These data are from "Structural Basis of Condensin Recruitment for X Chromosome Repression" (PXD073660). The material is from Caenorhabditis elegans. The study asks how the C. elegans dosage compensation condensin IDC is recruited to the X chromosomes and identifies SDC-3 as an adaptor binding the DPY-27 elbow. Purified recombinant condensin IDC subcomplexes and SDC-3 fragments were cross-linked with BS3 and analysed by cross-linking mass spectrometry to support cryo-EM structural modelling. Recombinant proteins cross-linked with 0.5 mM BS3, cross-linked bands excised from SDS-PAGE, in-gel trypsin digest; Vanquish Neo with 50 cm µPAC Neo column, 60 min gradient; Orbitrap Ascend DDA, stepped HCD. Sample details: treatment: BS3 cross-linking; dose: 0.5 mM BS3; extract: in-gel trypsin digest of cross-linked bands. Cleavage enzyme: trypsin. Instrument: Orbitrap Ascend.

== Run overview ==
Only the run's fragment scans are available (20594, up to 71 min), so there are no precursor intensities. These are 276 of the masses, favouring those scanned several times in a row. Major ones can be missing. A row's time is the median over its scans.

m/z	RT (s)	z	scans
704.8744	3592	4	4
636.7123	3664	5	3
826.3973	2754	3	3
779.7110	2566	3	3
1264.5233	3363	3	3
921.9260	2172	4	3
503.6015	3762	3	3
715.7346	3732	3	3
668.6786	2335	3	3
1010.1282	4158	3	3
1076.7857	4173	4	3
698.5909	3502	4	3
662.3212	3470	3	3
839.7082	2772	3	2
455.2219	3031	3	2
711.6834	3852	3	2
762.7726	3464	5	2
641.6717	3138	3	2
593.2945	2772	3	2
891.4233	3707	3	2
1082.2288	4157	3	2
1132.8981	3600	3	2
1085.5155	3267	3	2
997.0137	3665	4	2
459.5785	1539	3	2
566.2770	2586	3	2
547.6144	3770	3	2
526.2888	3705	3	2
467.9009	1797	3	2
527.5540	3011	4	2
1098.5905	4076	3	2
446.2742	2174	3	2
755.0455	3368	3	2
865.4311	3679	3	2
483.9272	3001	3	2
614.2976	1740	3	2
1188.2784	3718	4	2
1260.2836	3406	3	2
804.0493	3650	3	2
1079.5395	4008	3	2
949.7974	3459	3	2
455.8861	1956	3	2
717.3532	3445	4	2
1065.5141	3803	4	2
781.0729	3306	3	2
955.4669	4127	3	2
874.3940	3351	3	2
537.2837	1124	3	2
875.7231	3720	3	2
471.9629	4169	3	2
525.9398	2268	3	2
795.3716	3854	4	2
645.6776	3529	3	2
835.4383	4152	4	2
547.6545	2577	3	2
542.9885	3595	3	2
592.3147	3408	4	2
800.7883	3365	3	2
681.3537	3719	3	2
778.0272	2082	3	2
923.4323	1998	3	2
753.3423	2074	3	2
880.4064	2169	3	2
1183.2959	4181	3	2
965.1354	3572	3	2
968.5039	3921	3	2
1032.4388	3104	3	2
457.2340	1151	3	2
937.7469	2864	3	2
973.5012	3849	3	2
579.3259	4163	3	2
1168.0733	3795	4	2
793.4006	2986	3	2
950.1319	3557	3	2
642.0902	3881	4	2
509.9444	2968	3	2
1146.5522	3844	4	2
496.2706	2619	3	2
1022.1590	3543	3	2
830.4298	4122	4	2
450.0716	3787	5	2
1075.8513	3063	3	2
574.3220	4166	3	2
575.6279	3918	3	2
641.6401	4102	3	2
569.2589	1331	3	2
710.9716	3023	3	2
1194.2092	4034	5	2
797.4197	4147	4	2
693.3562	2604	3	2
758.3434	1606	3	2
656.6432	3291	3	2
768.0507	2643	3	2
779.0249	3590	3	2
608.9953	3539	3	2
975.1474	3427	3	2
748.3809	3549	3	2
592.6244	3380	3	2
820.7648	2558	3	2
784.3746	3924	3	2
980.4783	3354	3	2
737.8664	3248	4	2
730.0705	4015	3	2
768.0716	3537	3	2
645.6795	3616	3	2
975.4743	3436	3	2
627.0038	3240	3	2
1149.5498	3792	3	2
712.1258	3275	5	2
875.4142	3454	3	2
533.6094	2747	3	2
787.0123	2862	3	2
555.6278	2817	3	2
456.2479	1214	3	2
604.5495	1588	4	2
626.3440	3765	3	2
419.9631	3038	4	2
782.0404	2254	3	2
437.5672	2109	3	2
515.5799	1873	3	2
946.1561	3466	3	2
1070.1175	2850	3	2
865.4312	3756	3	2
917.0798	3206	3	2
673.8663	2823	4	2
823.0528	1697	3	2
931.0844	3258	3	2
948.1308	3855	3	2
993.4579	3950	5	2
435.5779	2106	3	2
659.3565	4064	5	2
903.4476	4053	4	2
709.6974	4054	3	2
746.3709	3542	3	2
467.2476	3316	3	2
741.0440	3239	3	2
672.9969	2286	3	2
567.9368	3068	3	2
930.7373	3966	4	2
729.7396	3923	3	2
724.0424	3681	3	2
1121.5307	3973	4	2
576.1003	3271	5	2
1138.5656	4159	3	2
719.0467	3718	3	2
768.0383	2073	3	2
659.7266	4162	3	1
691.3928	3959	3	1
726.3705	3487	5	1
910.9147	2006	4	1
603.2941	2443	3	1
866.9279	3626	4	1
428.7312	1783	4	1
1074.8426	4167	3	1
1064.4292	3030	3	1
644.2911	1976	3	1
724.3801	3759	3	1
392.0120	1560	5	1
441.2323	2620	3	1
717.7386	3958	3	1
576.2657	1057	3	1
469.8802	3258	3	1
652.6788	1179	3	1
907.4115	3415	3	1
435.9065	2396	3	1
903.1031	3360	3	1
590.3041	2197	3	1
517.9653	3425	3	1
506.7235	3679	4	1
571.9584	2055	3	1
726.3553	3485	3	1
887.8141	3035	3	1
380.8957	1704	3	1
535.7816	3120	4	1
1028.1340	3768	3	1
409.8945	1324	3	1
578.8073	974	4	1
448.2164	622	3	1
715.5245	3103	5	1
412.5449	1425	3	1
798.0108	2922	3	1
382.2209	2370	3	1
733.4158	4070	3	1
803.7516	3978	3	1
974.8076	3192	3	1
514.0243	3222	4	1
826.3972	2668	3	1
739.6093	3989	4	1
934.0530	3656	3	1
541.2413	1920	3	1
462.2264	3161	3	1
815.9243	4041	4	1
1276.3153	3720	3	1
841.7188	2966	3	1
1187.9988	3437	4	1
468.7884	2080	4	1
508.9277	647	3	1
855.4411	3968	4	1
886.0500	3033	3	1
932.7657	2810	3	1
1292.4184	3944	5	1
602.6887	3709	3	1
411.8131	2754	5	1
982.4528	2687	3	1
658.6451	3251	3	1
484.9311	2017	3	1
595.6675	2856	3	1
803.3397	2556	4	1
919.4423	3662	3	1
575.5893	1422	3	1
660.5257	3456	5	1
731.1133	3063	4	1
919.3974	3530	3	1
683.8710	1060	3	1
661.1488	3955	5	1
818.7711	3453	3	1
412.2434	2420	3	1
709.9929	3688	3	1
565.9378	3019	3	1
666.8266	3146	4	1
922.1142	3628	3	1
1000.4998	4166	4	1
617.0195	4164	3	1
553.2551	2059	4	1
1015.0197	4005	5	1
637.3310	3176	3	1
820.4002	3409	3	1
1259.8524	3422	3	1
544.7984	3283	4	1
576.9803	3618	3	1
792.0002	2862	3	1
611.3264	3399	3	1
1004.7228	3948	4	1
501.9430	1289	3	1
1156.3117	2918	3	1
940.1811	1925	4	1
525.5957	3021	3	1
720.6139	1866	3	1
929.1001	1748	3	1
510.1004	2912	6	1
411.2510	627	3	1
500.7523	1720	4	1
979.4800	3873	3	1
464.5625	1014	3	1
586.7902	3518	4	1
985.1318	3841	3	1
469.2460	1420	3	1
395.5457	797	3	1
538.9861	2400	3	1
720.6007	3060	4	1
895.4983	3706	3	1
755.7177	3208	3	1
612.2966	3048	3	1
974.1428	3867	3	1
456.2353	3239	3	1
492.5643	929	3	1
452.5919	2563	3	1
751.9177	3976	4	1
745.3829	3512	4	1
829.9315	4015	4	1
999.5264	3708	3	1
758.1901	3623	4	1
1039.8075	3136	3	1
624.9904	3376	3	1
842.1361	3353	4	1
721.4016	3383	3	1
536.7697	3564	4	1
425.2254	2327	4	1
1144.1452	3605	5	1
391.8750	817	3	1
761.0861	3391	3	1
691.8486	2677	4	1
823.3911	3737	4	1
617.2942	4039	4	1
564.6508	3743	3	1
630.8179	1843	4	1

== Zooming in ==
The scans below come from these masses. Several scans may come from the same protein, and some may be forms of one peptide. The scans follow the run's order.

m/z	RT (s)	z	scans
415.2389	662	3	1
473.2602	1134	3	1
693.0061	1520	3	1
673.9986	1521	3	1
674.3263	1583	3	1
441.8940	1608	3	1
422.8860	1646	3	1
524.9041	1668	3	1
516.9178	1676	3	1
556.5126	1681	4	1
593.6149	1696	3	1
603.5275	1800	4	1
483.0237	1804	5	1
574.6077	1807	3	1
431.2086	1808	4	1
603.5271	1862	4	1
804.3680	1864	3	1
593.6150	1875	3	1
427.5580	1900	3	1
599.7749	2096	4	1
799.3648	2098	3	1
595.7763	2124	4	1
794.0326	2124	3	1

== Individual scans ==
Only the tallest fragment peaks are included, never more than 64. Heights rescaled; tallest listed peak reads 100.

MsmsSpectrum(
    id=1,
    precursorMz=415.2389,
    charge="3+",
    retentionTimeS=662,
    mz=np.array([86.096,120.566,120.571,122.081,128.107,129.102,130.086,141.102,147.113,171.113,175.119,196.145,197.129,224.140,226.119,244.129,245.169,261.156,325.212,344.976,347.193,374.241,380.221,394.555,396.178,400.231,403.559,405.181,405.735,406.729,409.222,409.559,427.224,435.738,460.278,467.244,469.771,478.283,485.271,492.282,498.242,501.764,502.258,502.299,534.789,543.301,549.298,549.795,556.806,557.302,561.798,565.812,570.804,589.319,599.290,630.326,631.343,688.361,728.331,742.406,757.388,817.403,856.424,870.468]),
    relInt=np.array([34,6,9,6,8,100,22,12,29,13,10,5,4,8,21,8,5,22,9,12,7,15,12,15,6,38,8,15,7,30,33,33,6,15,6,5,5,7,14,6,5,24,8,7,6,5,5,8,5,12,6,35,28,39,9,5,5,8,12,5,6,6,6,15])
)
Interpreted peaks: y1 +K at 147.113, y2 +N at 261.156, y3 +I at 374.241, y4 +Q at 502.299, y5 +E at 631.343, y6 +G at 688.361, y7 +E at 817.403, y8²⁺ +K[Carbamidomethyl] at 501.764, y9²⁺ +K at 565.812, b6 at 742.406, b7 +Q at 870.468, b7²⁺ at 435.738, b8²⁺ +I at 492.282, b9²⁺ +N at 549.298, y1-H2O at 129.102, y1-NH3 at 130.086, y2-NH3 at 244.129, y4-NH3 at 485.271, y9-H2O²⁺ at 556.806, y9-NH3²⁺ at 557.302, b7-NH3²⁺ at 427.224, precursor-NH3³⁺ at 409.559, L/I immonium at 86.096
ID: LKK[Carbamidomethyl]EGEQINK (toss-up) / [Carbamidomethyl]-LKKEGEQINK (long shot)
Too few site-determining ions to place the modification firmly.
Protein: Mitotic chromosome and X-chromosome-associated protein mix-1 (mix-1, Q09591), if the peptide is right

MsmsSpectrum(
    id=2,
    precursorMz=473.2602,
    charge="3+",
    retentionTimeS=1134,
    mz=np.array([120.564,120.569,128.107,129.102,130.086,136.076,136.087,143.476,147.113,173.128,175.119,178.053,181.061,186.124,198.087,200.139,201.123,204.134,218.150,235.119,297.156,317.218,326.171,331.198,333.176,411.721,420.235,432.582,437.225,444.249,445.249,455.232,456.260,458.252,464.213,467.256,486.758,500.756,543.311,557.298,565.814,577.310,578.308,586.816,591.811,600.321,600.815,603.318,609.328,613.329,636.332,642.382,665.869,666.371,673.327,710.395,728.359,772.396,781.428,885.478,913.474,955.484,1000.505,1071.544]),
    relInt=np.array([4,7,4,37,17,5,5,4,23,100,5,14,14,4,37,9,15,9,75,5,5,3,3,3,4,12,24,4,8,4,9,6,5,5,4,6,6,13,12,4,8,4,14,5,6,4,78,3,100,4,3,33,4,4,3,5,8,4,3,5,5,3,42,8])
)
Interpreted peaks: y1 +K at 147.113, y2 +A at 218.150, y3 +D at 333.176, y7²⁺ at 444.249, y9²⁺ +KD at 565.814, y10²⁺ +S at 609.328, y11²⁺ +L at 665.869, b2 +SL at 201.123, b7²⁺ at 437.225, b8²⁺ +V at 486.758, b10²⁺ +LD at 600.815, b11²⁺ +A at 636.332, y1-H2O at 129.102, y1-NH3 at 130.086, y2-H2O at 200.139, y9-NH3²⁺ at 557.298, y10-H2O²⁺ at 600.321, b8-NH3 at 955.484, b10-H2O²⁺ at 591.811, a2 at 173.128, precursor-H2O³⁺ at 467.256, y11²⁺ 13C at 666.371
ID: SLSKDRE[Carbamidomethyl]VLDAK (toss-up) / SLSK[Carbamidomethyl]DREVLDAK (long shot) / SLSKD[Carbamidomethyl]REVLDAK (long shot)
Too few site-determining ions to place the modification firmly.
Protein: Mitotic chromosome and X-chromosome-associated protein mix-1 (mix-1, Q09591), if the peptide is right

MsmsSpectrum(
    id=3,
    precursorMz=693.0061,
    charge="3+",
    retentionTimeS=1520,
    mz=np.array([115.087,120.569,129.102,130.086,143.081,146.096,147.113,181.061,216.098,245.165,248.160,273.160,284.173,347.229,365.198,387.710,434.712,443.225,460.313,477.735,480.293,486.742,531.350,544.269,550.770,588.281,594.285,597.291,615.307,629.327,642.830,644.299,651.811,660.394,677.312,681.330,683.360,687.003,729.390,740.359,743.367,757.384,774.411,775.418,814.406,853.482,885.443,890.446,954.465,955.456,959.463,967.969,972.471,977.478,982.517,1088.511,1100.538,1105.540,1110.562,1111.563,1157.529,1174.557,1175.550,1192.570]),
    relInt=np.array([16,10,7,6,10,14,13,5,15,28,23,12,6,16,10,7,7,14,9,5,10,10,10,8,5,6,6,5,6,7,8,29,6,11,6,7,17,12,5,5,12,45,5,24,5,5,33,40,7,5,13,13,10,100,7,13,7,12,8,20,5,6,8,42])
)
Interpreted peaks: y1 +K at 147.113, y2 +T at 248.160, y3 +V at 347.229, y4 +L at 460.313, y5 +A at 531.350, y6 +E at 660.394, y7 +D at 775.418, y8 +D at 890.446, y9 +S at 977.478, y10 +Q at 1105.540, y11 +S at 1192.570, y17²⁺ at 967.969, b2 +AA at 143.081, b6 at 644.299, b7 +I at 757.384, b8 +Q at 885.443, b8²⁺ at 443.225, b9 +S at 972.471, b9²⁺ at 486.742, b10 +Q at 1100.538, b10²⁺ at 550.770, b11²⁺ +S at 594.285, y1-H2O at 129.102, y1-NH3 at 130.086, y9-H2O at 959.463, y10-NH3 at 1088.511, y10-H2O²⁺ at 544.269, y11-H2O at 1174.557, y11-NH3 at 1175.550, y11-NH3²⁺ at 588.281, b7-NH3 at 740.359, b8-NH3²⁺ at 434.712, b9-H2O at 954.465, b9-NH3 at 955.456, b9-H2O²⁺ at 477.735, a2 at 115.087, a7 at 729.390, precursor-H2O³⁺ at 687.003, int QS at 216.098
ID: AANSK[Carbamidomethyl]DIQSQSDDEALVTK (toss-up) / AANSKD[Carbamidomethyl]IQSQSDDEALVTK (long shot)
Too few site-determining ions to place the modification firmly.
Protein: Mitotic chromosome and X-chromosome-associated protein mix-1 (mix-1, Q09591), if the peptide is right

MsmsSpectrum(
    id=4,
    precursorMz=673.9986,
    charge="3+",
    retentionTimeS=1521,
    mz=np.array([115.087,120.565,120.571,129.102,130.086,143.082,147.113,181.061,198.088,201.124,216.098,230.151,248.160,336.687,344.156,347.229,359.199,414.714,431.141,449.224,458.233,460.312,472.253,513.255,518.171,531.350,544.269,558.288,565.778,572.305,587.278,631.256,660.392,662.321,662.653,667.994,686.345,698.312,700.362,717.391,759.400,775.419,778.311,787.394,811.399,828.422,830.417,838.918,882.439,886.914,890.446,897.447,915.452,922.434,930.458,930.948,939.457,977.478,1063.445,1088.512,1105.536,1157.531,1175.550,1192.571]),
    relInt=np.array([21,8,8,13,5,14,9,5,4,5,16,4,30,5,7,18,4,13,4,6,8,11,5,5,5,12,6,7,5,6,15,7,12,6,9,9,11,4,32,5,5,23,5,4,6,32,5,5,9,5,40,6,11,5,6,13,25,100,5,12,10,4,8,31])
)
Interpreted peaks: y1 +K at 147.113, y2 +T at 248.160, y3 +V at 347.229, y4 +L at 460.312, y5 +A at 531.350, y6 +E at 660.392, y7 +D at 775.419, y8 +D at 890.446, y9 +S at 977.478, y10 +Q at 1105.536, y11 +S at 1192.571, y15²⁺ at 838.918, y16²⁺ +S at 882.439, y17²⁺ +N at 939.457, b2 +AA at 143.082, b4 +NS at 344.156, b5 +K at 472.253, b6 +D at 587.278, b7 +I at 700.362, b8 +Q at 828.422, b8²⁺ at 414.714, b9 +S at 915.452, b9²⁺ at 458.233, b11²⁺ +QS at 565.778, b17²⁺ at 886.914, y1-H2O at 129.102, y1-NH3 at 130.086, y2-H2O at 230.151, y10-NH3 at 1088.512, y10-H2O²⁺ at 544.269, y11-NH3 at 1175.550, y17-H2O²⁺ at 930.458, y17-NH3²⁺ at 930.948, b8-NH3 at 811.399, b9-H2O at 897.447, b9-H2O²⁺ at 449.224, b10-H2O²⁺ at 513.255, a2 at 115.087, precursor-H2O³⁺ at 667.994, int QS-H2O at 198.088, int VT at 201.124, int QS at 216.098, int DDEA at 431.141
ID: AANSKDIQSQSDDEALVTK (near certain)
Protein: Mitotic chromosome and X-chromosome-associated protein mix-1 (mix-1, Q09591)

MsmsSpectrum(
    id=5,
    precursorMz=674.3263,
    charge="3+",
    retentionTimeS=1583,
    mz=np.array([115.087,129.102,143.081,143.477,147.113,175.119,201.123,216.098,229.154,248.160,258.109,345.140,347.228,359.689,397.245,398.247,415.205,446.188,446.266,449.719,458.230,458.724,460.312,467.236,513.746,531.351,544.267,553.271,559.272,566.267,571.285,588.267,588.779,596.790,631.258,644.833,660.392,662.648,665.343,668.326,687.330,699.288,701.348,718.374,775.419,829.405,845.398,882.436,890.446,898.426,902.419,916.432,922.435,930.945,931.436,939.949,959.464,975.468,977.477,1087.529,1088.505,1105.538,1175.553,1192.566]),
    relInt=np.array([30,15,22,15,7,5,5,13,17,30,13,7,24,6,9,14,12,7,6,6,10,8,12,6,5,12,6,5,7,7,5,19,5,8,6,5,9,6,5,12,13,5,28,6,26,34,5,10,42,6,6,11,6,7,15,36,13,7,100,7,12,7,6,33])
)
Compared with scan 4, this peptide measures about 0.98 Da heavier. Recurring here: that scan's y5, y6, y7, y8, y9, y10, y11 and y16²⁺. Moved by the same mass, divided by the ion's charge: scan 4's b4 to 345.140, b6 to 588.267, b7 to 701.348, b8 to 829.405, b8²⁺ to 415.205.
Interpreted peaks: y1 +K at 147.113, y2 +T at 248.160, y3 +V at 347.228, y4 +L at 460.312, y5 +A at 531.351, y6 +E at 660.392, y7 +D at 775.419, y8 +D at 890.446, y9 +S at 977.477, y10 +Q at 1105.538, y10²⁺ at 553.271, y11 +S at 1192.566, y11²⁺ at 596.790, y16²⁺ at 882.436, y17²⁺ +N[Deamidated] at 939.949, y18²⁺ +A at 975.468, b2 +AA at 143.081, b3 +N[Deamidated] at 258.109, b4 +S at 345.140, b6 +KD at 588.267, b7 +I at 701.348, b8 +Q at 829.405, b8²⁺ at 415.205, b9 +S at 916.432, b9²⁺ at 458.724, b11²⁺ +QS at 566.267, y1-H2O at 129.102, y9-H2O at 959.464, y10-H2O at 1087.529, y10-NH3 at 1088.505, y10-H2O²⁺ at 544.267, y11-NH3 at 1175.553, y17-H2O²⁺ at 930.945, y17-NH3²⁺ at 931.436, b9-H2O at 898.426, b9-H2O²⁺ at 449.719, b10-H2O²⁺ at 513.746, a2 at 115.087, precursor-H2O³⁺ at 668.326, int VT at 201.123, int QS at 216.098, int N[Deamidated]SKD at 446.188
ID: AAN[Deamidated]SKDIQSQSDDEALVTK (near certain)
Protein: Mitotic chromosome and X-chromosome-associated protein mix-1 (mix-1, Q09591)

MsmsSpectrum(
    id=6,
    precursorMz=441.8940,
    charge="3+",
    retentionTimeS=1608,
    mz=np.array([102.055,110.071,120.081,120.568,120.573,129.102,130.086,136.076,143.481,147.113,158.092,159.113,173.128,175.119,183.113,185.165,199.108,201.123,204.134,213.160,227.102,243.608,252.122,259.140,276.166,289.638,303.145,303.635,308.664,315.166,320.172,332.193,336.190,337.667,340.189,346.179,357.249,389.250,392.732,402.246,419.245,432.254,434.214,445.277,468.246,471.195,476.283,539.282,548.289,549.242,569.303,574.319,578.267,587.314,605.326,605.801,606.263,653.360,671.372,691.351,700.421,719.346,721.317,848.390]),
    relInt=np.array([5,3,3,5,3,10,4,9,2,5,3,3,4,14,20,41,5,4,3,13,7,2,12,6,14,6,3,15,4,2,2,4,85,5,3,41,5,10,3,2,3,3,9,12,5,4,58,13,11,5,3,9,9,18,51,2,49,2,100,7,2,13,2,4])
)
Interpreted peaks: y1 +R at 175.119, y2 +T at 276.166, y3 +L at 389.250, y4 +S at 476.283, y5 +E at 605.326, b2 +YR at 320.172, b3 +N at 434.214, b4 +D[Carbamidomethyl] at 606.263, b4²⁺ at 303.635, b5 +L at 719.346, b6 +E at 848.390, y1-NH3 at 158.092, y2-NH3 at 259.140, y5-H2O at 587.314, b2-NH3 at 303.145, a4 at 578.267, a5 at 691.351, E immonium at 102.055, Y immonium at 136.076
ID: YRND[Carbamidomethyl]LESLTR (very likely)
Protein: Mitotic chromosome and X-chromosome-associated protein mix-1 (mix-1, Q09591)

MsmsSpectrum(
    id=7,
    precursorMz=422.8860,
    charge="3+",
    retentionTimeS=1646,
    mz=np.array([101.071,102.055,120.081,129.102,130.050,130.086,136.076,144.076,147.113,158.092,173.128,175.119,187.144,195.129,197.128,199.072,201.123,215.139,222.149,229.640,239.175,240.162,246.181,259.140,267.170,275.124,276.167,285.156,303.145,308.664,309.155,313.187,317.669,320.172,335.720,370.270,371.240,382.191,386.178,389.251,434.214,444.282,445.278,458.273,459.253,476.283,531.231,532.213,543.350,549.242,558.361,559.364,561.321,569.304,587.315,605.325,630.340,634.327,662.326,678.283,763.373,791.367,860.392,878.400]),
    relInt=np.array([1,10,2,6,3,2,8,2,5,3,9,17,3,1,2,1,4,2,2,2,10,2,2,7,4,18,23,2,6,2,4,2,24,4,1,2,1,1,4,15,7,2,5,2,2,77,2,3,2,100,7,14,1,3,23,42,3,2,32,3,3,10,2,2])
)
Against scan 6, the neutral mass is about 57.02 Da lighter. The peaks in common include scan 6's b2, b3, y1, y2, y3, y4 and y5. Moved by the same mass, divided by the ion's charge: that scan's b4 to 549.242, b4²⁺ to 275.124, b5 to 662.326, b6 to 791.367.
Interpreted peaks: y1 +R at 175.119, y2 +T at 276.167, y3 +L at 389.251, y3²⁺ at 195.129, y4 +S at 476.283, y5 +E at 605.325, b2 +YR at 320.172, b3 +N at 434.214, b4 +D at 549.242, b4²⁺ at 275.124, b5 +L at 662.326, b6 +E at 791.367, b7 +S at 878.400, y1-NH3 at 158.092, y2-NH3 at 259.140, y3-H2O at 371.240, y4-H2O at 458.273, y4-NH3 at 459.253, y4-H2O²⁺ at 229.640, y5-H2O at 587.315, b2-NH3 at 303.145, b4-H2O at 531.231, b4-NH3 at 532.213, b7-H2O at 860.392, a5 at 634.327, a6 at 763.373, int SL-CO at 173.128, int LT-CO at 187.144, int LT-H2O at 197.128, int SL at 201.123, int LT at 215.139, int RND at 386.178, E immonium at 102.055, Y immonium at 136.076
ID: YRNDLESLTR (near certain)
Protein: Mitotic chromosome and X-chromosome-associated protein mix-1 (mix-1, Q09591)

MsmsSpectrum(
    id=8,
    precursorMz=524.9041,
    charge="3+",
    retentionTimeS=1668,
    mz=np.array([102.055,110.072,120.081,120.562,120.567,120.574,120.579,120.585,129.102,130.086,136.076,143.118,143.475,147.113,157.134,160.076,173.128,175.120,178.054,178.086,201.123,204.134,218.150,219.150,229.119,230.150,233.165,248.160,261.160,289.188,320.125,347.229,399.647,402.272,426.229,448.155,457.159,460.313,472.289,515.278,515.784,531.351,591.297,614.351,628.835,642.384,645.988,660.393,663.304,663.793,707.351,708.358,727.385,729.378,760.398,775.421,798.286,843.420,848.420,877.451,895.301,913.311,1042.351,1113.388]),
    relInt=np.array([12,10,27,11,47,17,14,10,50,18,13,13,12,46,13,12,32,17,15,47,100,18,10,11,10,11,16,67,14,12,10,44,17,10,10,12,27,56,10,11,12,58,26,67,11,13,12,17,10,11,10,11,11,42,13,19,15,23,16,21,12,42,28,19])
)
Against scan 4, this peptide measures about 447.28 Da lighter. Shared peaks include scan 4's y1, y2, y3, y4, y5, y6 and y7.
Interpreted peaks: y1 +K at 147.113, y2 +T at 248.160, y3 +V at 347.229, y4 +L at 460.313, y5 +A at 531.351, y6 +E at 660.393, y7 +D at 775.421, b2 +DI at 229.119, b7 at 798.286, b8 +D at 913.311, b9 +E at 1042.351, b10 +A at 1113.388, y1-H2O at 129.102, y1-NH3 at 130.086, y2-H2O at 230.150, y6-H2O at 642.384, y12-H2O²⁺ at 663.793, b8-H2O at 895.301, a2 at 201.123, E immonium at 102.055
ID: DIQSQSDDEALVTK plus an aluminium ion in place of three protons (+23.958 Da), site not determined (very likely)
Protein: Mitotic chromosome and X-chromosome-associated protein mix-1 (mix-1, Q09591)

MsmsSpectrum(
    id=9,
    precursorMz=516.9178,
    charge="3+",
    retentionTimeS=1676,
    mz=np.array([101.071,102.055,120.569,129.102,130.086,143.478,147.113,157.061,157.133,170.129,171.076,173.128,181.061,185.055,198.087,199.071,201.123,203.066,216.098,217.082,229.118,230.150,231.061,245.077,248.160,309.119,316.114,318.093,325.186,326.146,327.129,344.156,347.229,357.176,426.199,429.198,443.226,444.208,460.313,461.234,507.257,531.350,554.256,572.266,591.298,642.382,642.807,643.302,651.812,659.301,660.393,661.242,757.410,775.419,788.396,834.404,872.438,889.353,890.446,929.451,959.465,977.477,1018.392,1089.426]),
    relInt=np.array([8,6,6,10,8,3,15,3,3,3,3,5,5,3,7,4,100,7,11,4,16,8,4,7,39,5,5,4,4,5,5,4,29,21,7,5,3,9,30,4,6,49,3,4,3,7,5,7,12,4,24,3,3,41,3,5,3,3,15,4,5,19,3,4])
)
Against scan 8, this peptide measures about 23.96 Da lighter. The peaks in common include that scan's b2, y1, y2, y3, y4, y5, y6 and y7. Shifted by that mass: that scan's b8 to 889.353, b9 to 1018.392, b10 to 1089.426.
Interpreted peaks: y1 +K at 147.113, y2 +T at 248.160, y3 +V at 347.229, y4 +L at 460.313, y5 +A at 531.350, y6 +E at 660.393, y7 +D at 775.419, y8 +D at 890.446, y9 +S at 977.477, b2 +DI at 229.118, b3 +Q at 357.176, b4 +S at 444.208, b5 +Q at 572.266, b6 +S at 659.301, b8 +DD at 889.353, b9 +E at 1018.392, b10 +A at 1089.426, y1-H2O at 129.102, y1-NH3 at 130.086, y2-H2O at 230.150, y6-H2O at 642.382, y7-H2O at 757.410, y8-H2O at 872.438, y9-H2O at 959.465, y12-H2O²⁺ at 651.812, b4-H2O at 426.199, b5-H2O at 554.256, a2 at 201.123, int SD-H2O at 185.055, int QS-H2O at 198.087, int SD at 203.066, int QS at 216.098, int DE-CO at 217.082, int DD at 231.061, int DE at 245.077, int DEA at 316.114, int SDD at 318.093, int QSQ-H2O at 326.146, int QSQ at 344.156, int DEAL at 429.198, Q immonium at 101.071, E immonium at 102.055
ID: DIQSQSDDEALVTK (near certain)
Protein: Mitotic chromosome and X-chromosome-associated protein mix-1 (mix-1, Q09591)

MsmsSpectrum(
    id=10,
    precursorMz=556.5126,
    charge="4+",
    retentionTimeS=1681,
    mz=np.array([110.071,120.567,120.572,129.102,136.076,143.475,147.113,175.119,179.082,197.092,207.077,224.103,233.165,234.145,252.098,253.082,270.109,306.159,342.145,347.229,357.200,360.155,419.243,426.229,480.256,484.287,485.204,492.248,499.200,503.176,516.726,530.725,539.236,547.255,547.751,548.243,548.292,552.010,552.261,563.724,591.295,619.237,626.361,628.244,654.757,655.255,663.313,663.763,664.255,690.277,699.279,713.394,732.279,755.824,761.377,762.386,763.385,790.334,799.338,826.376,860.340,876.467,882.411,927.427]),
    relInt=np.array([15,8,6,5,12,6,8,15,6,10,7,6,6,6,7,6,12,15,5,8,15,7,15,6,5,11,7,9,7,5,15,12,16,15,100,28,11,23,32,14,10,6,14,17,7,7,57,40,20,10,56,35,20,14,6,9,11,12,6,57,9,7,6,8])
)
Interpreted peaks: y1 +K at 147.113, y2 +S at 234.145, y3 +L at 347.229, y4 +H at 484.287, y6 +AA at 626.361, y7 +S at 713.394, y7²⁺ at 357.200, b6 at 732.279, b7 +Q at 860.340, b8²⁺ +H at 499.200, b9²⁺ +E at 563.724, b10²⁺ +E at 628.244, b11²⁺ +A at 663.763, b12²⁺ +A at 699.279, b13²⁺ +L at 755.824, b14²⁺ +S at 799.338, y1-H2O at 129.102, b10-H2O²⁺ at 619.237, b11-H2O²⁺ at 654.757, b11-NH3²⁺ at 655.255, b12-H2O²⁺ at 690.277, b14-H2O²⁺ at 790.334, precursor-H2O⁴⁺ at 552.010, precursor-NH3⁴⁺ at 552.261, H immonium at 110.071
ID: EESRDDQHEEAALSAAHLSK (near certain)
Protein: Mitotic chromosome and X-chromosome-associated protein mix-1 (mix-1, Q09591)

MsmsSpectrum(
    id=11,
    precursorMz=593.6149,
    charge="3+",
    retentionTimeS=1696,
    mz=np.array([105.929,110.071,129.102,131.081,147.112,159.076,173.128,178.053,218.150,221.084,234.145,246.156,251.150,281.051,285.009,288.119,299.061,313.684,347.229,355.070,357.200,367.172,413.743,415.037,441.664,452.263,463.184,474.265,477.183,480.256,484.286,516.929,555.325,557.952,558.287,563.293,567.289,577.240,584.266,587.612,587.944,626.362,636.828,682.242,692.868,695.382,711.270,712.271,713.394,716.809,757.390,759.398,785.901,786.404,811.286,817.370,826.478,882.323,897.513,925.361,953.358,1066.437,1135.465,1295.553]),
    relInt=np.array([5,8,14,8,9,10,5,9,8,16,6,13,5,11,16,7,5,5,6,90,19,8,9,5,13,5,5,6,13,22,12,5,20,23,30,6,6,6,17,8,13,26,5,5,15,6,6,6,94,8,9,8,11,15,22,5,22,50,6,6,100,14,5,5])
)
Interpreted peaks: y1 +K at 147.112, y2 +S at 234.145, y3 +L at 347.229, y4 +H at 484.286, y5 +A at 555.325, y6 +A at 626.362, y6²⁺ at 313.684, y7 +S at 713.394, y7²⁺ at 357.200, y8 +L at 826.478, y8²⁺ at 413.743, y9 +A at 897.513, y14³⁺ at 516.929, b5 at 682.242, b6 +E at 811.286, b7 +A at 882.323, b7²⁺ at 441.664, b8 +A at 953.358, b8²⁺ at 477.183, b9 +L at 1066.437, b10²⁺ +S at 577.240, b12 +AA at 1295.553, b13²⁺ +H at 716.809, y1-H2O at 129.102, y7-H2O at 695.382, b10-H2O at 1135.465, a8 at 925.361, precursor-H2O³⁺ at 587.612, precursor-NH3³⁺ at 587.944, int SA-CO at 131.081, int SA at 159.076, int HL at 251.150, int SAAH at 367.172, H immonium at 110.071
ID: DDQH[Carbamidomethyl]EEAALSAAHLSK (long shot) / DDQHE[Carbamidomethyl]EAALSAAHLSK (long shot) / DD[Carbamidomethyl]QHEEAALSAAHLSK (long shot) / D[Carbamidomethyl]DQHEEAALSAAHLSK (long shot)
Too few site-determining ions to place the modification firmly.
Protein: Mitotic chromosome and X-chromosome-associated protein mix-1 (mix-1, Q09591), if the peptide is right

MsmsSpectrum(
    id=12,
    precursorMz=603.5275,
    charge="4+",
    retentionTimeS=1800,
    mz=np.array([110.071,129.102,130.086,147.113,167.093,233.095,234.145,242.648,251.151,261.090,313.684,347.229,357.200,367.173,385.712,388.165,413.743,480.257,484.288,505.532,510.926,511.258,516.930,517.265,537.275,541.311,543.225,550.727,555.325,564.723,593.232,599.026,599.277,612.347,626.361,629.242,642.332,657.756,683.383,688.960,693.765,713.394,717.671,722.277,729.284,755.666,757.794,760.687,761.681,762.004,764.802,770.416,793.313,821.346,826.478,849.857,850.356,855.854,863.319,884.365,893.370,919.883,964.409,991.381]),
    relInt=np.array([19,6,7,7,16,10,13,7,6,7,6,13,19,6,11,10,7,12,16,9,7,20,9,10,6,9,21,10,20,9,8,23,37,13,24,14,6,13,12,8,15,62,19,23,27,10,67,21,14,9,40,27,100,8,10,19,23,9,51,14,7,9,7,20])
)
Interpreted peaks: y1 +K at 147.113, y2 +S at 234.145, y3 +L at 347.229, y4 +H at 484.288, y4²⁺ at 242.648, y5 +A at 555.325, y6 +A at 626.361, y6²⁺ at 313.684, y7 +S at 713.394, y7²⁺ at 357.200, y8 +L at 826.478, y8²⁺ at 413.743, y12²⁺ at 642.332, y14³⁺ +QH at 516.930, y19³⁺ at 717.671, y20³⁺ +E at 760.687, b2 +ME at 261.090, b7 at 863.319, b8 +Q at 991.381, b9²⁺ +H at 564.723, b10²⁺ +E at 629.242, b11²⁺ +E[Carbamidomethyl] at 722.277, b12²⁺ +A at 757.794, b12³⁺ at 505.532, b13²⁺ +A at 793.313, b14²⁺ +L at 849.857, b15²⁺ +S at 893.370, b17²⁺ +AA at 964.409, b18³⁺ +H at 688.960, b20³⁺ +LS at 755.666, y1-H2O at 129.102, y1-NH3 at 130.086, b15-H2O²⁺ at 884.365, b16-H2O²⁺ at 919.883, a2 at 233.095, precursor-H2O⁴⁺ at 599.026, precursor-NH3⁴⁺ at 599.277, int HL at 251.151, int SAAH at 367.173, H immonium at 110.071, y14³⁺ 13C at 517.265, b14²⁺ 13C at 850.356
ID: MEESRDDQHEE[Carbamidomethyl]AALSAAHLSK (long shot) / MEESRDDQHE[Carbamidomethyl]EAALSAAHLSK (long shot) / MEESRDDQH[Carbamidomethyl]EEAALSAAHLSK (long shot)
Too few site-determining ions to place the modification firmly.
Protein: Mitotic chromosome and X-chromosome-associated protein mix-1 (mix-1, Q09591), if the peptide is right

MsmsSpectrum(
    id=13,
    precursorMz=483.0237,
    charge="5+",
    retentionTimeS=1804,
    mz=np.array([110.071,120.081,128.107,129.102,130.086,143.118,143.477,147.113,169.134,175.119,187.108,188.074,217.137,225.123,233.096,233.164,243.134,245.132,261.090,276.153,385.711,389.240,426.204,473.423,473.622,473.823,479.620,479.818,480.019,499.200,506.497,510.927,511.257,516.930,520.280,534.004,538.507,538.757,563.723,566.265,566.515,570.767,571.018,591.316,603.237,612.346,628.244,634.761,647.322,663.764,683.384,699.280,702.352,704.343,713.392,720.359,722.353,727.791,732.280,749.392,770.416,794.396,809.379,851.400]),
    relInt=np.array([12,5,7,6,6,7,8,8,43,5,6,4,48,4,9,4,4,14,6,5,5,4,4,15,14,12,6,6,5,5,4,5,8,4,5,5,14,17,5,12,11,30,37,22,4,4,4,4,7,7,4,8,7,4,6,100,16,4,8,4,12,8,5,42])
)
Interpreted peaks: y1 +K at 147.113, y5 at 612.346, y6 +A at 683.384, y7 +S at 770.416, y7²⁺ at 385.711, y14³⁺ at 516.930, b2 +ME at 261.090, y1-H2O at 129.102, y1-NH3 at 130.086, y13-NH3²⁺ at 702.352, a2 at 233.096, precursor-NH3⁵⁺ at 479.620, H immonium at 110.071, precursor-NH3⁵⁺ 13C at 479.818, precursor-NH3⁵⁺ 13C2 at 480.019
ID: MEESRDDQHEEAALSAAH[Carbamidomethyl]LSK (long shot)
Protein: Mitotic chromosome and X-chromosome-associated protein mix-1 (mix-1, Q09591), if the peptide is right

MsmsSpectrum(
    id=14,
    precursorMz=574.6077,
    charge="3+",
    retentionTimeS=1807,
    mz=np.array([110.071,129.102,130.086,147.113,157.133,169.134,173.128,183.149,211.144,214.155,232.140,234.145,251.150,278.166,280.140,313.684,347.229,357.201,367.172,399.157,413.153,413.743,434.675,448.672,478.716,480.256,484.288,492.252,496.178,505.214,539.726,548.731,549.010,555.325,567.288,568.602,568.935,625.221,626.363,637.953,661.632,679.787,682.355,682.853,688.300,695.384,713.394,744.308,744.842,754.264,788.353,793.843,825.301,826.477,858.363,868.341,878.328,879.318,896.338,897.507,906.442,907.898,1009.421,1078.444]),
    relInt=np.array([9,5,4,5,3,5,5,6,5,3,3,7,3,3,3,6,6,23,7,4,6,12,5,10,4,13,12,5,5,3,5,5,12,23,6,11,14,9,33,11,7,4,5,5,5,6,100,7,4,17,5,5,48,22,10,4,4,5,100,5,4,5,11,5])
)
Compared with scan 10, this peptide measures about 501.22 Da lighter. Shared peaks include that scan's y1, y2, y3, y4, y6, y7 and y7²⁺. Shifted by that mass, divided by the ion's charge: that scan's b11²⁺ to 413.153 (b7²⁺ here), b12²⁺ to 448.672 (b8²⁺ here), b13²⁺ to 505.214 (b9²⁺ here), b14²⁺ to 548.731 (b10²⁺ here).
Interpreted peaks: y1 +K at 147.113, y2 +S at 234.145, y3 +L at 347.229, y4 +H at 484.288, y5 +A at 555.325, y5²⁺ at 278.166, y6 +A at 626.363, y6²⁺ at 313.684, y7 +S at 713.394, y7²⁺ at 357.201, y8 +L at 826.477, y8²⁺ at 413.743, y9 +A at 897.507, y13²⁺ at 682.355, b4 at 496.178, b5 +E at 625.221, b6 +E at 754.264, b7 +A at 825.301, b7²⁺ at 413.153, b8 +A at 896.338, b8²⁺ at 448.672, b9 +L at 1009.421, b9²⁺ at 505.214, b10²⁺ +S at 548.731, b13²⁺ +AAH at 688.300, b14²⁺ +L at 744.842, b15²⁺ +S at 788.353, y1-H2O at 129.102, y1-NH3 at 130.086, y7-H2O at 695.384, b8-H2O at 878.328, b8-NH3 at 879.318, b10-H2O at 1078.444, b10-H2O²⁺ at 539.726, b13-NH3²⁺ at 679.787, a8 at 868.341, precursor-H2O³⁺ at 568.602, precursor-NH3³⁺ at 568.935, int HL at 251.150, int AAH at 280.140, int SAAH at 367.172, H immonium at 110.071, y13²⁺ 13C at 682.853
ID: DDQHEEAALSAAHLSK (near certain)
Protein: Mitotic chromosome and X-chromosome-associated protein mix-1 (mix-1, Q09591)

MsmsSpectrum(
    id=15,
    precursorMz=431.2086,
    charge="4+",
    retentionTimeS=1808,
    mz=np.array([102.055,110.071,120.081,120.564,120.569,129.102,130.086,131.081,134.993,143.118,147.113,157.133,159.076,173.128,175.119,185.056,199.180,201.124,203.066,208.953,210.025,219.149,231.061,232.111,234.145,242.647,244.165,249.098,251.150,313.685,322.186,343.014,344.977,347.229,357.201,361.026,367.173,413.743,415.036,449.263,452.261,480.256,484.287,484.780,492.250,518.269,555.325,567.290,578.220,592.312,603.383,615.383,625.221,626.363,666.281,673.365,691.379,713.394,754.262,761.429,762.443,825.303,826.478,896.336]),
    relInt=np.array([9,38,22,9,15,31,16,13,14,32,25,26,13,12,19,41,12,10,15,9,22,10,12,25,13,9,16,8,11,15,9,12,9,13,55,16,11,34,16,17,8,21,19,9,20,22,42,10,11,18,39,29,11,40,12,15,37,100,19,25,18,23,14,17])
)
Same neutral mass as scan 14, in a different charge state and at about the same time. The peaks in common include that scan's y4, y5, y6, y6²⁺, y7, y7²⁺, y8 and y8²⁺.
Interpreted peaks: y1 +K at 147.113, y2 +S at 234.145, y3 +L at 347.229, y4 +H at 484.287, y4²⁺ at 242.647, y5 +A at 555.325, y6 +A at 626.363, y6²⁺ at 313.685, y7 +S at 713.394, y7²⁺ at 357.201, y8 +L at 826.478, y8²⁺ at 413.743, y9²⁺ +A at 449.263, y10²⁺ +A at 484.780, b2 +DD at 231.061, b5 +QHE at 625.221, b6 +E at 754.262, b7 +A at 825.303, b8 +A at 896.336, y1-H2O at 129.102, y1-NH3 at 130.086, a2 at 203.066, int SA-CO at 131.081, int SA at 159.076, int LS-CO at 173.128, int LS at 201.124, int HL at 251.150, int AHL at 322.186, int SAAH at 367.173, E immonium at 102.055, H immonium at 110.071
ID: DDQHEEAALSAAHLSK (near certain)
Protein: Mitotic chromosome and X-chromosome-associated protein mix-1 (mix-1, Q09591)

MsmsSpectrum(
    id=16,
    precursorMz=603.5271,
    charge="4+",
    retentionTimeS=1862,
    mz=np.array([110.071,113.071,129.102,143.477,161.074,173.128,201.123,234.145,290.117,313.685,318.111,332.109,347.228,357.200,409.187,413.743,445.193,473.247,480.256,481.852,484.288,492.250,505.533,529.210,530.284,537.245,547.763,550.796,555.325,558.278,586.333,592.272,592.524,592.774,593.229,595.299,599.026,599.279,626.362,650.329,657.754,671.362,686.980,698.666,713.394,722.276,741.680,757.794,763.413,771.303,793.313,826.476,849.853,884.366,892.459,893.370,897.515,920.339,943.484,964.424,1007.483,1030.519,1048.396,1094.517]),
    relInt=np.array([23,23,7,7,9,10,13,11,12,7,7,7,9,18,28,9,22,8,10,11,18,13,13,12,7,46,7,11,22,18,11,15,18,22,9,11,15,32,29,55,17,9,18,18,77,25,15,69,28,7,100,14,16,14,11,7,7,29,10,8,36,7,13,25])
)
Interpreted peaks: y2 +SK at 234.145, y3 +L at 347.228, y4 +H at 484.288, y5 +A at 555.325, y6 +A at 626.362, y6²⁺ at 313.685, y7 +S at 713.394, y7²⁺ at 357.200, y8 +L at 826.476, y8²⁺ at 413.743, y9 +A at 897.515, y19³⁺ at 698.666, y20³⁺ +E at 741.680, b2 +[Carbamidomethyl]-ME at 318.111, b7 at 920.339, b8 +Q at 1048.396, b9²⁺ +H at 593.229, b10²⁺ +E at 657.754, b11²⁺ +E at 722.276, b11³⁺ at 481.852, b12²⁺ +A at 757.794, b12³⁺ at 505.533, b13²⁺ +A at 793.313, b13³⁺ at 529.210, b14²⁺ +L at 849.853, b15²⁺ +S at 893.370, y1-H2O at 129.102, b15-H2O²⁺ at 884.366, a1 at 161.074, a2 at 290.117, precursor-H2O⁴⁺ at 599.026, int LS-CO at 173.128, int LS at 201.123, H immonium at 110.071, precursor-H2O⁴⁺ 13C at 599.279
ID: [Carbamidomethyl]-MEESRDDQHEEAALSAAHLSK (toss-up) / ME[Carbamidomethyl]ESRDDQHEEAALSAAHLSK (long shot) / M[Carbamidomethyl]EESRDDQHEEAALSAAHLSK (long shot)
Too few site-determining ions to place the modification firmly.
Protein: Mitotic chromosome and X-chromosome-associated protein mix-1 (mix-1, Q09591)

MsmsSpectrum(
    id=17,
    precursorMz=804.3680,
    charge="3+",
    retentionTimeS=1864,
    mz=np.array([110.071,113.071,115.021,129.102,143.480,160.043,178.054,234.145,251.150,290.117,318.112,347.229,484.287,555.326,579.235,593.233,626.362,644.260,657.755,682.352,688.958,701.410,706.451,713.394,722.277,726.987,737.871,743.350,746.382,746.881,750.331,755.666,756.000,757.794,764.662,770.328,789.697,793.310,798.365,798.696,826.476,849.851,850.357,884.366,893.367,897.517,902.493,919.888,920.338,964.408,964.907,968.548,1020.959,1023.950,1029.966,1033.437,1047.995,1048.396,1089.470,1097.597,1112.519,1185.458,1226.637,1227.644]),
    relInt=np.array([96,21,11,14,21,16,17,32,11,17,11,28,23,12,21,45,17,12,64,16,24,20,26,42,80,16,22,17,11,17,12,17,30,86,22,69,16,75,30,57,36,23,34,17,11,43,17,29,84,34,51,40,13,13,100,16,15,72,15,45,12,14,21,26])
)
Interpreted peaks: y2 +SK at 234.145, y3 +L at 347.229, y4 +H at 484.287, y5 +A at 555.326, y6 +A at 626.362, y7 +S at 713.394, y8 +L at 826.476, y9 +A at 897.517, y10 +A at 968.548, y11 +E at 1097.597, y12 +E at 1226.637, y13²⁺ +H at 682.352, y14²⁺ +Q at 746.382, b2 +ME[Carbamidomethyl] at 318.112, b7 at 920.338, b8 +Q at 1048.396, b9 +H at 1185.458, b9²⁺ at 593.233, b10²⁺ +E at 657.755, b11²⁺ +E at 722.277, b12²⁺ +A at 757.794, b13²⁺ +A at 793.310, b14²⁺ +L at 849.851, b15²⁺ +S at 893.367, b17²⁺ +AA at 964.408, b19²⁺ +HL at 1089.470, y1-H2O at 129.102, y14-NH3²⁺ at 737.871, b15-H2O²⁺ at 884.366, b16-H2O²⁺ at 919.888, a2 at 290.117, precursor-H2O³⁺ at 798.365, precursor-NH3³⁺ at 798.696, int HL at 251.150, H immonium at 110.071, y14²⁺ 13C at 746.881, b14²⁺ 13C at 850.357, b17²⁺ 13C at 964.907, y12 13C at 1227.644
ID: ME[Carbamidomethyl]ESRDDQHEEAALSAAHLSK (long shot) / [Carbamidomethyl]-MEESRDDQHEEAALSAAHLSK (long shot) / M[Carbamidomethyl]EESRDDQHEEAALSAAHLSK (long shot)
Too few site-determining ions to place the modification firmly.
Protein: Mitotic chromosome and X-chromosome-associated protein mix-1 (mix-1, Q09591), if the peptide is right

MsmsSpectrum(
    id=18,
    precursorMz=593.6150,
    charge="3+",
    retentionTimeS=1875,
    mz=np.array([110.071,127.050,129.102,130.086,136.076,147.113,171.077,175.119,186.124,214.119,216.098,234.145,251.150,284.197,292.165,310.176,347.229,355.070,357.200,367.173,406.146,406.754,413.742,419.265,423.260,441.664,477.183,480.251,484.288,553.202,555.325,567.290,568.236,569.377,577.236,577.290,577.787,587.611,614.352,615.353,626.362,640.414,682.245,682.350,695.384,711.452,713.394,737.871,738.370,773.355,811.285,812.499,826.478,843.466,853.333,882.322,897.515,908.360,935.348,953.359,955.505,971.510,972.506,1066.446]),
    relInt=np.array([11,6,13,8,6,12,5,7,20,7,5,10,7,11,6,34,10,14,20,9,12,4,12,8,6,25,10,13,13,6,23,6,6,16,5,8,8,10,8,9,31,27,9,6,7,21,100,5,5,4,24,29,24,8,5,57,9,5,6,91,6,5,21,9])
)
Interpreted peaks: y1 +K at 147.113, y2 +S at 234.145, y3 +L at 347.229, y4 +H at 484.288, y5 +A at 555.325, y6 +A at 626.362, y7 +S at 713.394, y7²⁺ at 357.200, y8 +L at 826.478, y8²⁺ at 413.742, y9 +A at 897.515, y13²⁺ at 682.350, b4 at 553.202, b5 +E at 682.245, b6 +E at 811.285, b6²⁺ at 406.146, b7 +A at 882.322, b7²⁺ at 441.664, b8 +A at 953.359, b8²⁺ at 477.183, b9 +L at 1066.446, b10²⁺ +S at 577.236, b14²⁺ at 773.355, y1-H2O at 129.102, y1-NH3 at 130.086, y7-H2O at 695.384, y14-NH3²⁺ at 737.871, b8-H2O at 935.348, b10-H2O²⁺ at 568.236, precursor-H2O³⁺ at 587.611, int HL at 251.150, int SAAH at 367.173, H immonium at 110.071, y14-NH3²⁺ 13C at 738.370
ID: [Carbamidomethyl]-DDQHEEAALSAAHLSK (long shot) / DD[Carbamidomethyl]QHEEAALSAAHLSK (long shot) / D[Carbamidomethyl]DQHEEAALSAAHLSK (long shot)
Too few site-determining ions to place the modification firmly.
Protein: Mitotic chromosome and X-chromosome-associated protein mix-1 (mix-1, Q09591), if the peptide is right

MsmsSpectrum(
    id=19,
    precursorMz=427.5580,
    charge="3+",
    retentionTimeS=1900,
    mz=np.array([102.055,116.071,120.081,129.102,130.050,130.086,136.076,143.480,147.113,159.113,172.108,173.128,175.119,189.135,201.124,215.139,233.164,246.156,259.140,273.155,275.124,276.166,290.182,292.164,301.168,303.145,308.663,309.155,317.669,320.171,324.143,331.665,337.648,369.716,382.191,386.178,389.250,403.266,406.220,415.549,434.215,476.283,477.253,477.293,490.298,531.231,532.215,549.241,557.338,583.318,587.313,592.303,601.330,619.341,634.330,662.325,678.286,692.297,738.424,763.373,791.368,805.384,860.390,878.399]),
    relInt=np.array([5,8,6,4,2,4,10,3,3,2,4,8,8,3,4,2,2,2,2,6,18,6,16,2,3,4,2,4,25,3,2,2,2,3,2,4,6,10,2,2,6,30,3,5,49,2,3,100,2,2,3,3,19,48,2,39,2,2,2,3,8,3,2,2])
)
Compared with scan 7, the neutral mass is about 14.02 Da heavier. Shared peaks include that scan's b2, b3, b4, b4²⁺, b5, b6 and b7. Moved by the same mass: scan 7's y1 to 189.135, y2 to 290.182, y3 to 403.266, y4 to 490.298, y5 to 619.341.
Interpreted peaks: y1 +R[Methyl] at 189.135, y2 +T at 290.182, y3 +L at 403.266, y4 +S at 490.298, y5 +E at 619.341, b2 +YR at 320.171, b3 +N at 434.215, b4 +D at 549.241, b4²⁺ at 275.124, b5 +L at 662.325, b5²⁺ at 331.665, b6 +E at 791.368, b7 +S at 878.399, y1-NH3 at 172.108, y2-NH3 at 273.155, y5-H2O at 601.330, y5-H2O²⁺ at 301.168, b2-NH3 at 303.145, b4-H2O at 531.231, b4-NH3 at 532.215, b7-H2O at 860.390, a3 at 406.220, a5 at 634.330, a6 at 763.373, int SL-CO at 173.128, int SL at 201.124, int LT at 215.139, int RND at 386.178, E immonium at 102.055, Y immonium at 136.076
ID: YRNDLESLTR[Methyl] (very likely)
Protein: Mitotic chromosome and X-chromosome-associated protein mix-1 (mix-1, Q09591)

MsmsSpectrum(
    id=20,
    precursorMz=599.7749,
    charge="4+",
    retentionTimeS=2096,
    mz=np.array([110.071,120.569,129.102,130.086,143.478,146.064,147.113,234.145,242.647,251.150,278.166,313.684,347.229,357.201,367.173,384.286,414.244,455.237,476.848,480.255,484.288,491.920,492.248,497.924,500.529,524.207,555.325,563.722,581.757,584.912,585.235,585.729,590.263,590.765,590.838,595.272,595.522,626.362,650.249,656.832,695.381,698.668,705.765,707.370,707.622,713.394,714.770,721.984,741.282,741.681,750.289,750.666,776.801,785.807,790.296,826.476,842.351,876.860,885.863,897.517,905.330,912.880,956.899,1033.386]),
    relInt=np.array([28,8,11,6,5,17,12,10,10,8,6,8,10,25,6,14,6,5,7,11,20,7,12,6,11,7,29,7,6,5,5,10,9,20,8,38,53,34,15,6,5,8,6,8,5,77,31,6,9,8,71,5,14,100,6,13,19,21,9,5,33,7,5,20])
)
Relative to scan 10, this peptide measures about 173.05 Da heavier. Recurring here: scan 10's y1, y2, y3, y4, y6, y7 and y7²⁺. Moved by the same mass, divided by the ion's charge: scan 10's b6 to 905.330 (b7 here), b7 to 1033.386 (b8 here), b8²⁺ to 585.729 (b9²⁺ here), b9²⁺ to 650.249 (b10²⁺ here), b10²⁺ to 714.770 (b11²⁺ here).
Interpreted peaks: y1 +K at 147.113, y2 +S at 234.145, y3 +L at 347.229, y4 +H at 484.288, y4²⁺ at 242.647, y5 +A at 555.325, y5²⁺ at 278.166, y6 +A at 626.362, y6²⁺ at 313.684, y7 +S at 713.394, y7²⁺ at 357.201, y8 +L at 826.476, y9 +A at 897.517, y13³⁺ at 455.237, y14³⁺ +Q at 497.924, y19³⁺ at 698.668, y20³⁺ +E at 741.681, b6 at 790.296, b7 +D at 905.330, b8 +Q at 1033.386, b9²⁺ +H at 585.729, b10²⁺ +E at 650.249, b11²⁺ +E at 714.770, b11³⁺ at 476.848, b12²⁺ +A at 750.289, b12³⁺ at 500.529, b13²⁺ +A at 785.807, b13³⁺ at 524.207, b14²⁺ +L at 842.351, b15²⁺ +S at 885.863, b17²⁺ +AA at 956.899, b20³⁺ +HLS at 750.666, y1-H2O at 129.102, y1-NH3 at 130.086, y7-H2O at 695.381, b11-H2O²⁺ at 705.765, b12-H2O²⁺ at 741.282, b13-H2O²⁺ at 776.801, b15-H2O²⁺ at 876.860, a1 at 146.064, precursor-H2O⁴⁺ at 595.272, precursor-NH3⁴⁺ at 595.522, int HL at 251.150, int SAAH at 367.173, H immonium at 110.071
ID: [Acetyl]-MEESRDDQHEEAALSAAHLSK (likely)
Protein: Mitotic chromosome and X-chromosome-associated protein mix-1 (mix-1, Q09591), if the peptide is right

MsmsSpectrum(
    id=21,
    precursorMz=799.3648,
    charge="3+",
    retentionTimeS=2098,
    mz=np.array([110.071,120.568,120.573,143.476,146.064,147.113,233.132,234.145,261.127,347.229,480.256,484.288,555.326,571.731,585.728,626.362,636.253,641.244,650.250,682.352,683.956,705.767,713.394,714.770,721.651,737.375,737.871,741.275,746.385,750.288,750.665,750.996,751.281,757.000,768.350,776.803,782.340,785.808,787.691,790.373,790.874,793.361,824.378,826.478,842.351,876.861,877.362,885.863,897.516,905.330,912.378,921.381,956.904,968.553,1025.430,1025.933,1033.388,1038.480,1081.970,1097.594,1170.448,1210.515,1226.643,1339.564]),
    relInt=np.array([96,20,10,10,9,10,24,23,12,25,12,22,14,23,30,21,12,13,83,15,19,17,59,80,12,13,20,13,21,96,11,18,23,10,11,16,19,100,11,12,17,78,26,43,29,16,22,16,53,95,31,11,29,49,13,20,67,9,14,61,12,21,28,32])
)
Compared with scan 10, this peptide measures about 173.05 Da heavier. Shared peaks include that scan's y1, y2, y3, y4, y6 and y7. Moved by the same mass, divided by the ion's charge: that scan's b6 to 905.330 (b7 here), b7 to 1033.388 (b8 here), b8²⁺ to 585.728 (b9²⁺ here), b9²⁺ to 650.250 (b10²⁺ here), b10²⁺ to 714.770 (b11²⁺ here).
Interpreted peaks: y1 +K at 147.113, y2 +S at 234.145, y3 +L at 347.229, y4 +H at 484.288, y5 +A at 555.326, y6 +A at 626.362, y7 +S at 713.394, y8 +L at 826.478, y9 +A at 897.516, y10 +A at 968.553, y11 +E at 1097.594, y12 +E at 1226.643, y13²⁺ +H at 682.352, y14²⁺ +Q at 746.385, b7 at 905.330, b8 +Q at 1033.388, b9 +H at 1170.448, b9²⁺ at 585.728, b10²⁺ +E at 650.250, b11²⁺ +E at 714.770, b12²⁺ +A at 750.288, b13²⁺ +A at 785.808, b14²⁺ +L at 842.351, b15²⁺ +S at 885.863, b16²⁺ +A at 921.381, b17²⁺ +A at 956.904, b18²⁺ +H at 1025.430, b19²⁺ +L at 1081.970, y14-H2O²⁺ at 737.375, y14-NH3²⁺ at 737.871, b10-H2O²⁺ at 641.244, b11-H2O²⁺ at 705.767, b13-H2O²⁺ at 776.803, b15-H2O²⁺ at 876.861, b16-H2O²⁺ at 912.378, a1 at 146.064, precursor-H2O³⁺ at 793.361, H immonium at 110.071, b15-H2O²⁺ 13C at 877.362, b18²⁺ 13C at 1025.933
ID: [Delta:H(2)C(2)]-M[Oxidation]EESRDDQHEEAALSAAHLSK (likely)
Protein: Mitotic chromosome and X-chromosome-associated protein mix-1 (mix-1, Q09591), if the peptide is right

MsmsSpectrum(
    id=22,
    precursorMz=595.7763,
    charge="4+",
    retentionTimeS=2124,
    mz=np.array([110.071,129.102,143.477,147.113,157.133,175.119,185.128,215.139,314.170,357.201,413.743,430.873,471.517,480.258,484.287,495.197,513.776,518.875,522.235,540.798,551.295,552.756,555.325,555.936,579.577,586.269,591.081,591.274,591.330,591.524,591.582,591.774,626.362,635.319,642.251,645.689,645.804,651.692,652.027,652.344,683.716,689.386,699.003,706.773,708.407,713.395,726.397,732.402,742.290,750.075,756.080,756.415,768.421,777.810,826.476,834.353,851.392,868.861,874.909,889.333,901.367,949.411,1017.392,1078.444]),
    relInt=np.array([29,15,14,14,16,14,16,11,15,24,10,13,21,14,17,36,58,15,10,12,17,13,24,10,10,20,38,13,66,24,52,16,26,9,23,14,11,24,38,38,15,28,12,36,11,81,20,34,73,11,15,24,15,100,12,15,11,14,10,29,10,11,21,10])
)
Compared with scan 10, this peptide measures about 157.05 Da heavier. Shared peaks include that scan's y1, y4, y6, y7 and y7²⁺. Shifted by that mass, divided by the ion's charge: scan 10's b6 to 889.333 (b7 here), b7 to 1017.392 (b8 here), b9²⁺ to 642.251 (b10²⁺ here), b10²⁺ to 706.773 (b11²⁺ here), b11²⁺ to 742.290 (b12²⁺ here).
Interpreted peaks: y1 +K at 147.113, y4 +HLS at 484.287, y5 +A at 555.325, y6 +A at 626.362, y7 +S at 713.395, y7²⁺ at 357.201, y8 +L at 826.476, y8²⁺ at 413.743, b7 at 889.333, b8 +Q at 1017.392, b10²⁺ +HE at 642.251, b11²⁺ +E at 706.773, b11³⁺ at 471.517, b12²⁺ +A at 742.290, b12³⁺ at 495.197, b13²⁺ +A at 777.810, b13³⁺ at 518.875, b14²⁺ +L at 834.353, y1-H2O at 129.102, b15-H2O²⁺ at 868.861, precursor-H2O⁴⁺ at 591.274, precursor-NH3⁴⁺ at 591.524, int AL-CO at 157.133, int AL at 185.128, H immonium at 110.071, precursor-NH3⁴⁺ 13C at 591.774
ID: [Delta:H(2)C(2)]-MEESRDDQHEEAALSAAHLSK (likely)
Protein: Mitotic chromosome and X-chromosome-associated protein mix-1 (mix-1, Q09591), if the peptide is right

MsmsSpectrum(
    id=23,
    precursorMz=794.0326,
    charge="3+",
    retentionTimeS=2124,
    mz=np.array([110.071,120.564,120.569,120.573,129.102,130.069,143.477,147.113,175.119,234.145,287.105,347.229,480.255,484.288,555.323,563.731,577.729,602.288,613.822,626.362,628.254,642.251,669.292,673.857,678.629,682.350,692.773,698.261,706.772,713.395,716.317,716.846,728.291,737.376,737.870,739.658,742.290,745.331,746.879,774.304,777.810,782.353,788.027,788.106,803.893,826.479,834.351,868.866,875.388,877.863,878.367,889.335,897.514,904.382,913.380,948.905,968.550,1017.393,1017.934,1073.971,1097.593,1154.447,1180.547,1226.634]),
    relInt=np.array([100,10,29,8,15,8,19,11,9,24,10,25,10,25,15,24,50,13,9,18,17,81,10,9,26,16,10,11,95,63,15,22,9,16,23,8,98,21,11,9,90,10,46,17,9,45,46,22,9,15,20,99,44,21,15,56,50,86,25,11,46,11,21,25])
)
Compared with scan 10, the neutral mass is about 157.05 Da heavier. Shared peaks include scan 10's y1, y2, y3, y4, y6 and y7. Moved by the same mass, divided by the ion's charge: scan 10's b6 to 889.335 (b7 here), b7 to 1017.393 (b8 here), b8²⁺ to 577.729 (b9²⁺ here), b9²⁺ to 642.251 (b10²⁺ here), b10²⁺ to 706.772 (b11²⁺ here).
Interpreted peaks: y1 +K at 147.113, y2 +S at 234.145, y3 +L at 347.229, y4 +H at 484.288, y5 +A at 555.323, y6 +A at 626.362, y7 +S at 713.395, y8 +L at 826.479, y9 +A at 897.514, y10 +A at 968.550, y11 +E at 1097.593, y12 +E at 1226.634, y12²⁺ at 613.822, y13²⁺ +H at 682.350, y15²⁺ +DQ at 803.893, b2 +[Delta:H(2)C(2)]-ME at 287.105, b6 at 774.304, b7 +D at 889.335, b8 +Q at 1017.393, b9 +H at 1154.447, b9²⁺ at 577.729, b10²⁺ +E at 642.251, b11²⁺ +E at 706.772, b12²⁺ +A at 742.290, b13²⁺ +A at 777.810, b14²⁺ +L at 834.351, b15²⁺ +S at 877.863, b16²⁺ +A at 913.380, b17²⁺ +A at 948.905, b19²⁺ +HL at 1073.971, y1-H2O at 129.102, y14-H2O²⁺ at 737.376, y14-NH3²⁺ at 737.870, b11-NH3²⁺ at 698.261, b15-H2O²⁺ at 868.866, b16-H2O²⁺ at 904.382, a1 at 130.069, precursor-H2O³⁺ at 788.027, H immonium at 110.071, b15²⁺ 13C at 878.367
ID: [Delta:H(2)C(2)]-MEESRDDQHEEAALSAAHLSK (likely)
Protein: Mitotic chromosome and X-chromosome-associated protein mix-1 (mix-1, Q09591), if the peptide is right

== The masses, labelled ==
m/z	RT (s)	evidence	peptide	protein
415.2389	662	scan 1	LKK[Carbamidomethyl]EGEQINK (uncertain)	mix-1, if the peptide is right
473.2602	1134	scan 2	SLSKDRE[Carbamidomethyl]VLDAK (only a guess)	mix-1, if the peptide is right
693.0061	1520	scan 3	AANSK[Carbamidomethyl]DIQSQSDDEALVTK (uncertain)	mix-1, if the peptide is right
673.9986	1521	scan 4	AANSKDIQSQSDDEALVTK	mix-1
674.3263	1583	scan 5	AAN[Deamidated]SKDIQSQSDDEALVTK	mix-1
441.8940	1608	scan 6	YRND[Carbamidomethyl]LESLTR	mix-1
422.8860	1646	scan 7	YRNDLESLTR	mix-1
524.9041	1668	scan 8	DIQSQSDDEALVTK, carrying an aluminium ion in place of three protons (+23.958 Da) at an undetermined site	mix-1
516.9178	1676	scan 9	DIQSQSDDEALVTK	mix-1
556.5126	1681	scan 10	EESRDDQHEEAALSAAHLSK	mix-1
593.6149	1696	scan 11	DDQH[Carbamidomethyl]EEAALSAAHLSK (only a guess)	mix-1, if the peptide is right
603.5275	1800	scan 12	MEESRDDQHEE[Carbamidomethyl]AALSAAHLSK (only a guess)	mix-1, if the peptide is right
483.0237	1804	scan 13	MEESRDDQHEEAALSAAH[Carbamidomethyl]LSK (only a guess)	mix-1, if the peptide is right
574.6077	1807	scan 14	DDQHEEAALSAAHLSK	mix-1
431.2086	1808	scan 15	DDQHEEAALSAAHLSK	mix-1
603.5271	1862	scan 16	[Carbamidomethyl]-MEESRDDQHEEAALSAAHLSK (site uncertain)	mix-1
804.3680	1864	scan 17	ME[Carbamidomethyl]ESRDDQHEEAALSAAHLSK (only a guess)	mix-1, if the peptide is right
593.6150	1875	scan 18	[Carbamidomethyl]-DDQHEEAALSAAHLSK (only a guess)	mix-1, if the peptide is right
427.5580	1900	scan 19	YRNDLESLTR[Methyl]	mix-1
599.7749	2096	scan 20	[Acetyl]-MEESRDDQHEEAALSAAHLSK (uncertain)	mix-1, if the peptide is right
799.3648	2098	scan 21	[Delta:H(2)C(2)]-M[Oxidation]EESRDDQHEEAALSAAHLSK (uncertain)	mix-1, if the peptide is right
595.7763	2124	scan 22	[Delta:H(2)C(2)]-MEESRDDQHEEAALSAAHLSK (uncertain)	mix-1, if the peptide is right
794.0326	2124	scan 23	[Delta:H(2)C(2)]-MEESRDDQHEEAALSAAHLSK (uncertain)	mix-1, if the peptide is right

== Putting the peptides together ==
- Scans 4, 5, 6, 7, 8, 9, 10, 14, 15, 16 and 19: 6 peptides of Mitotic chromosome and X-chromosome-associated protein mix-1 (mix-1, Q09591). These scans cover residues 285-305 and 356-384 of its 1244 residues. Scans 1, 2, 3, 11, 12, 13, 17, 18, 20, 21, 22 and 23 may belong here too.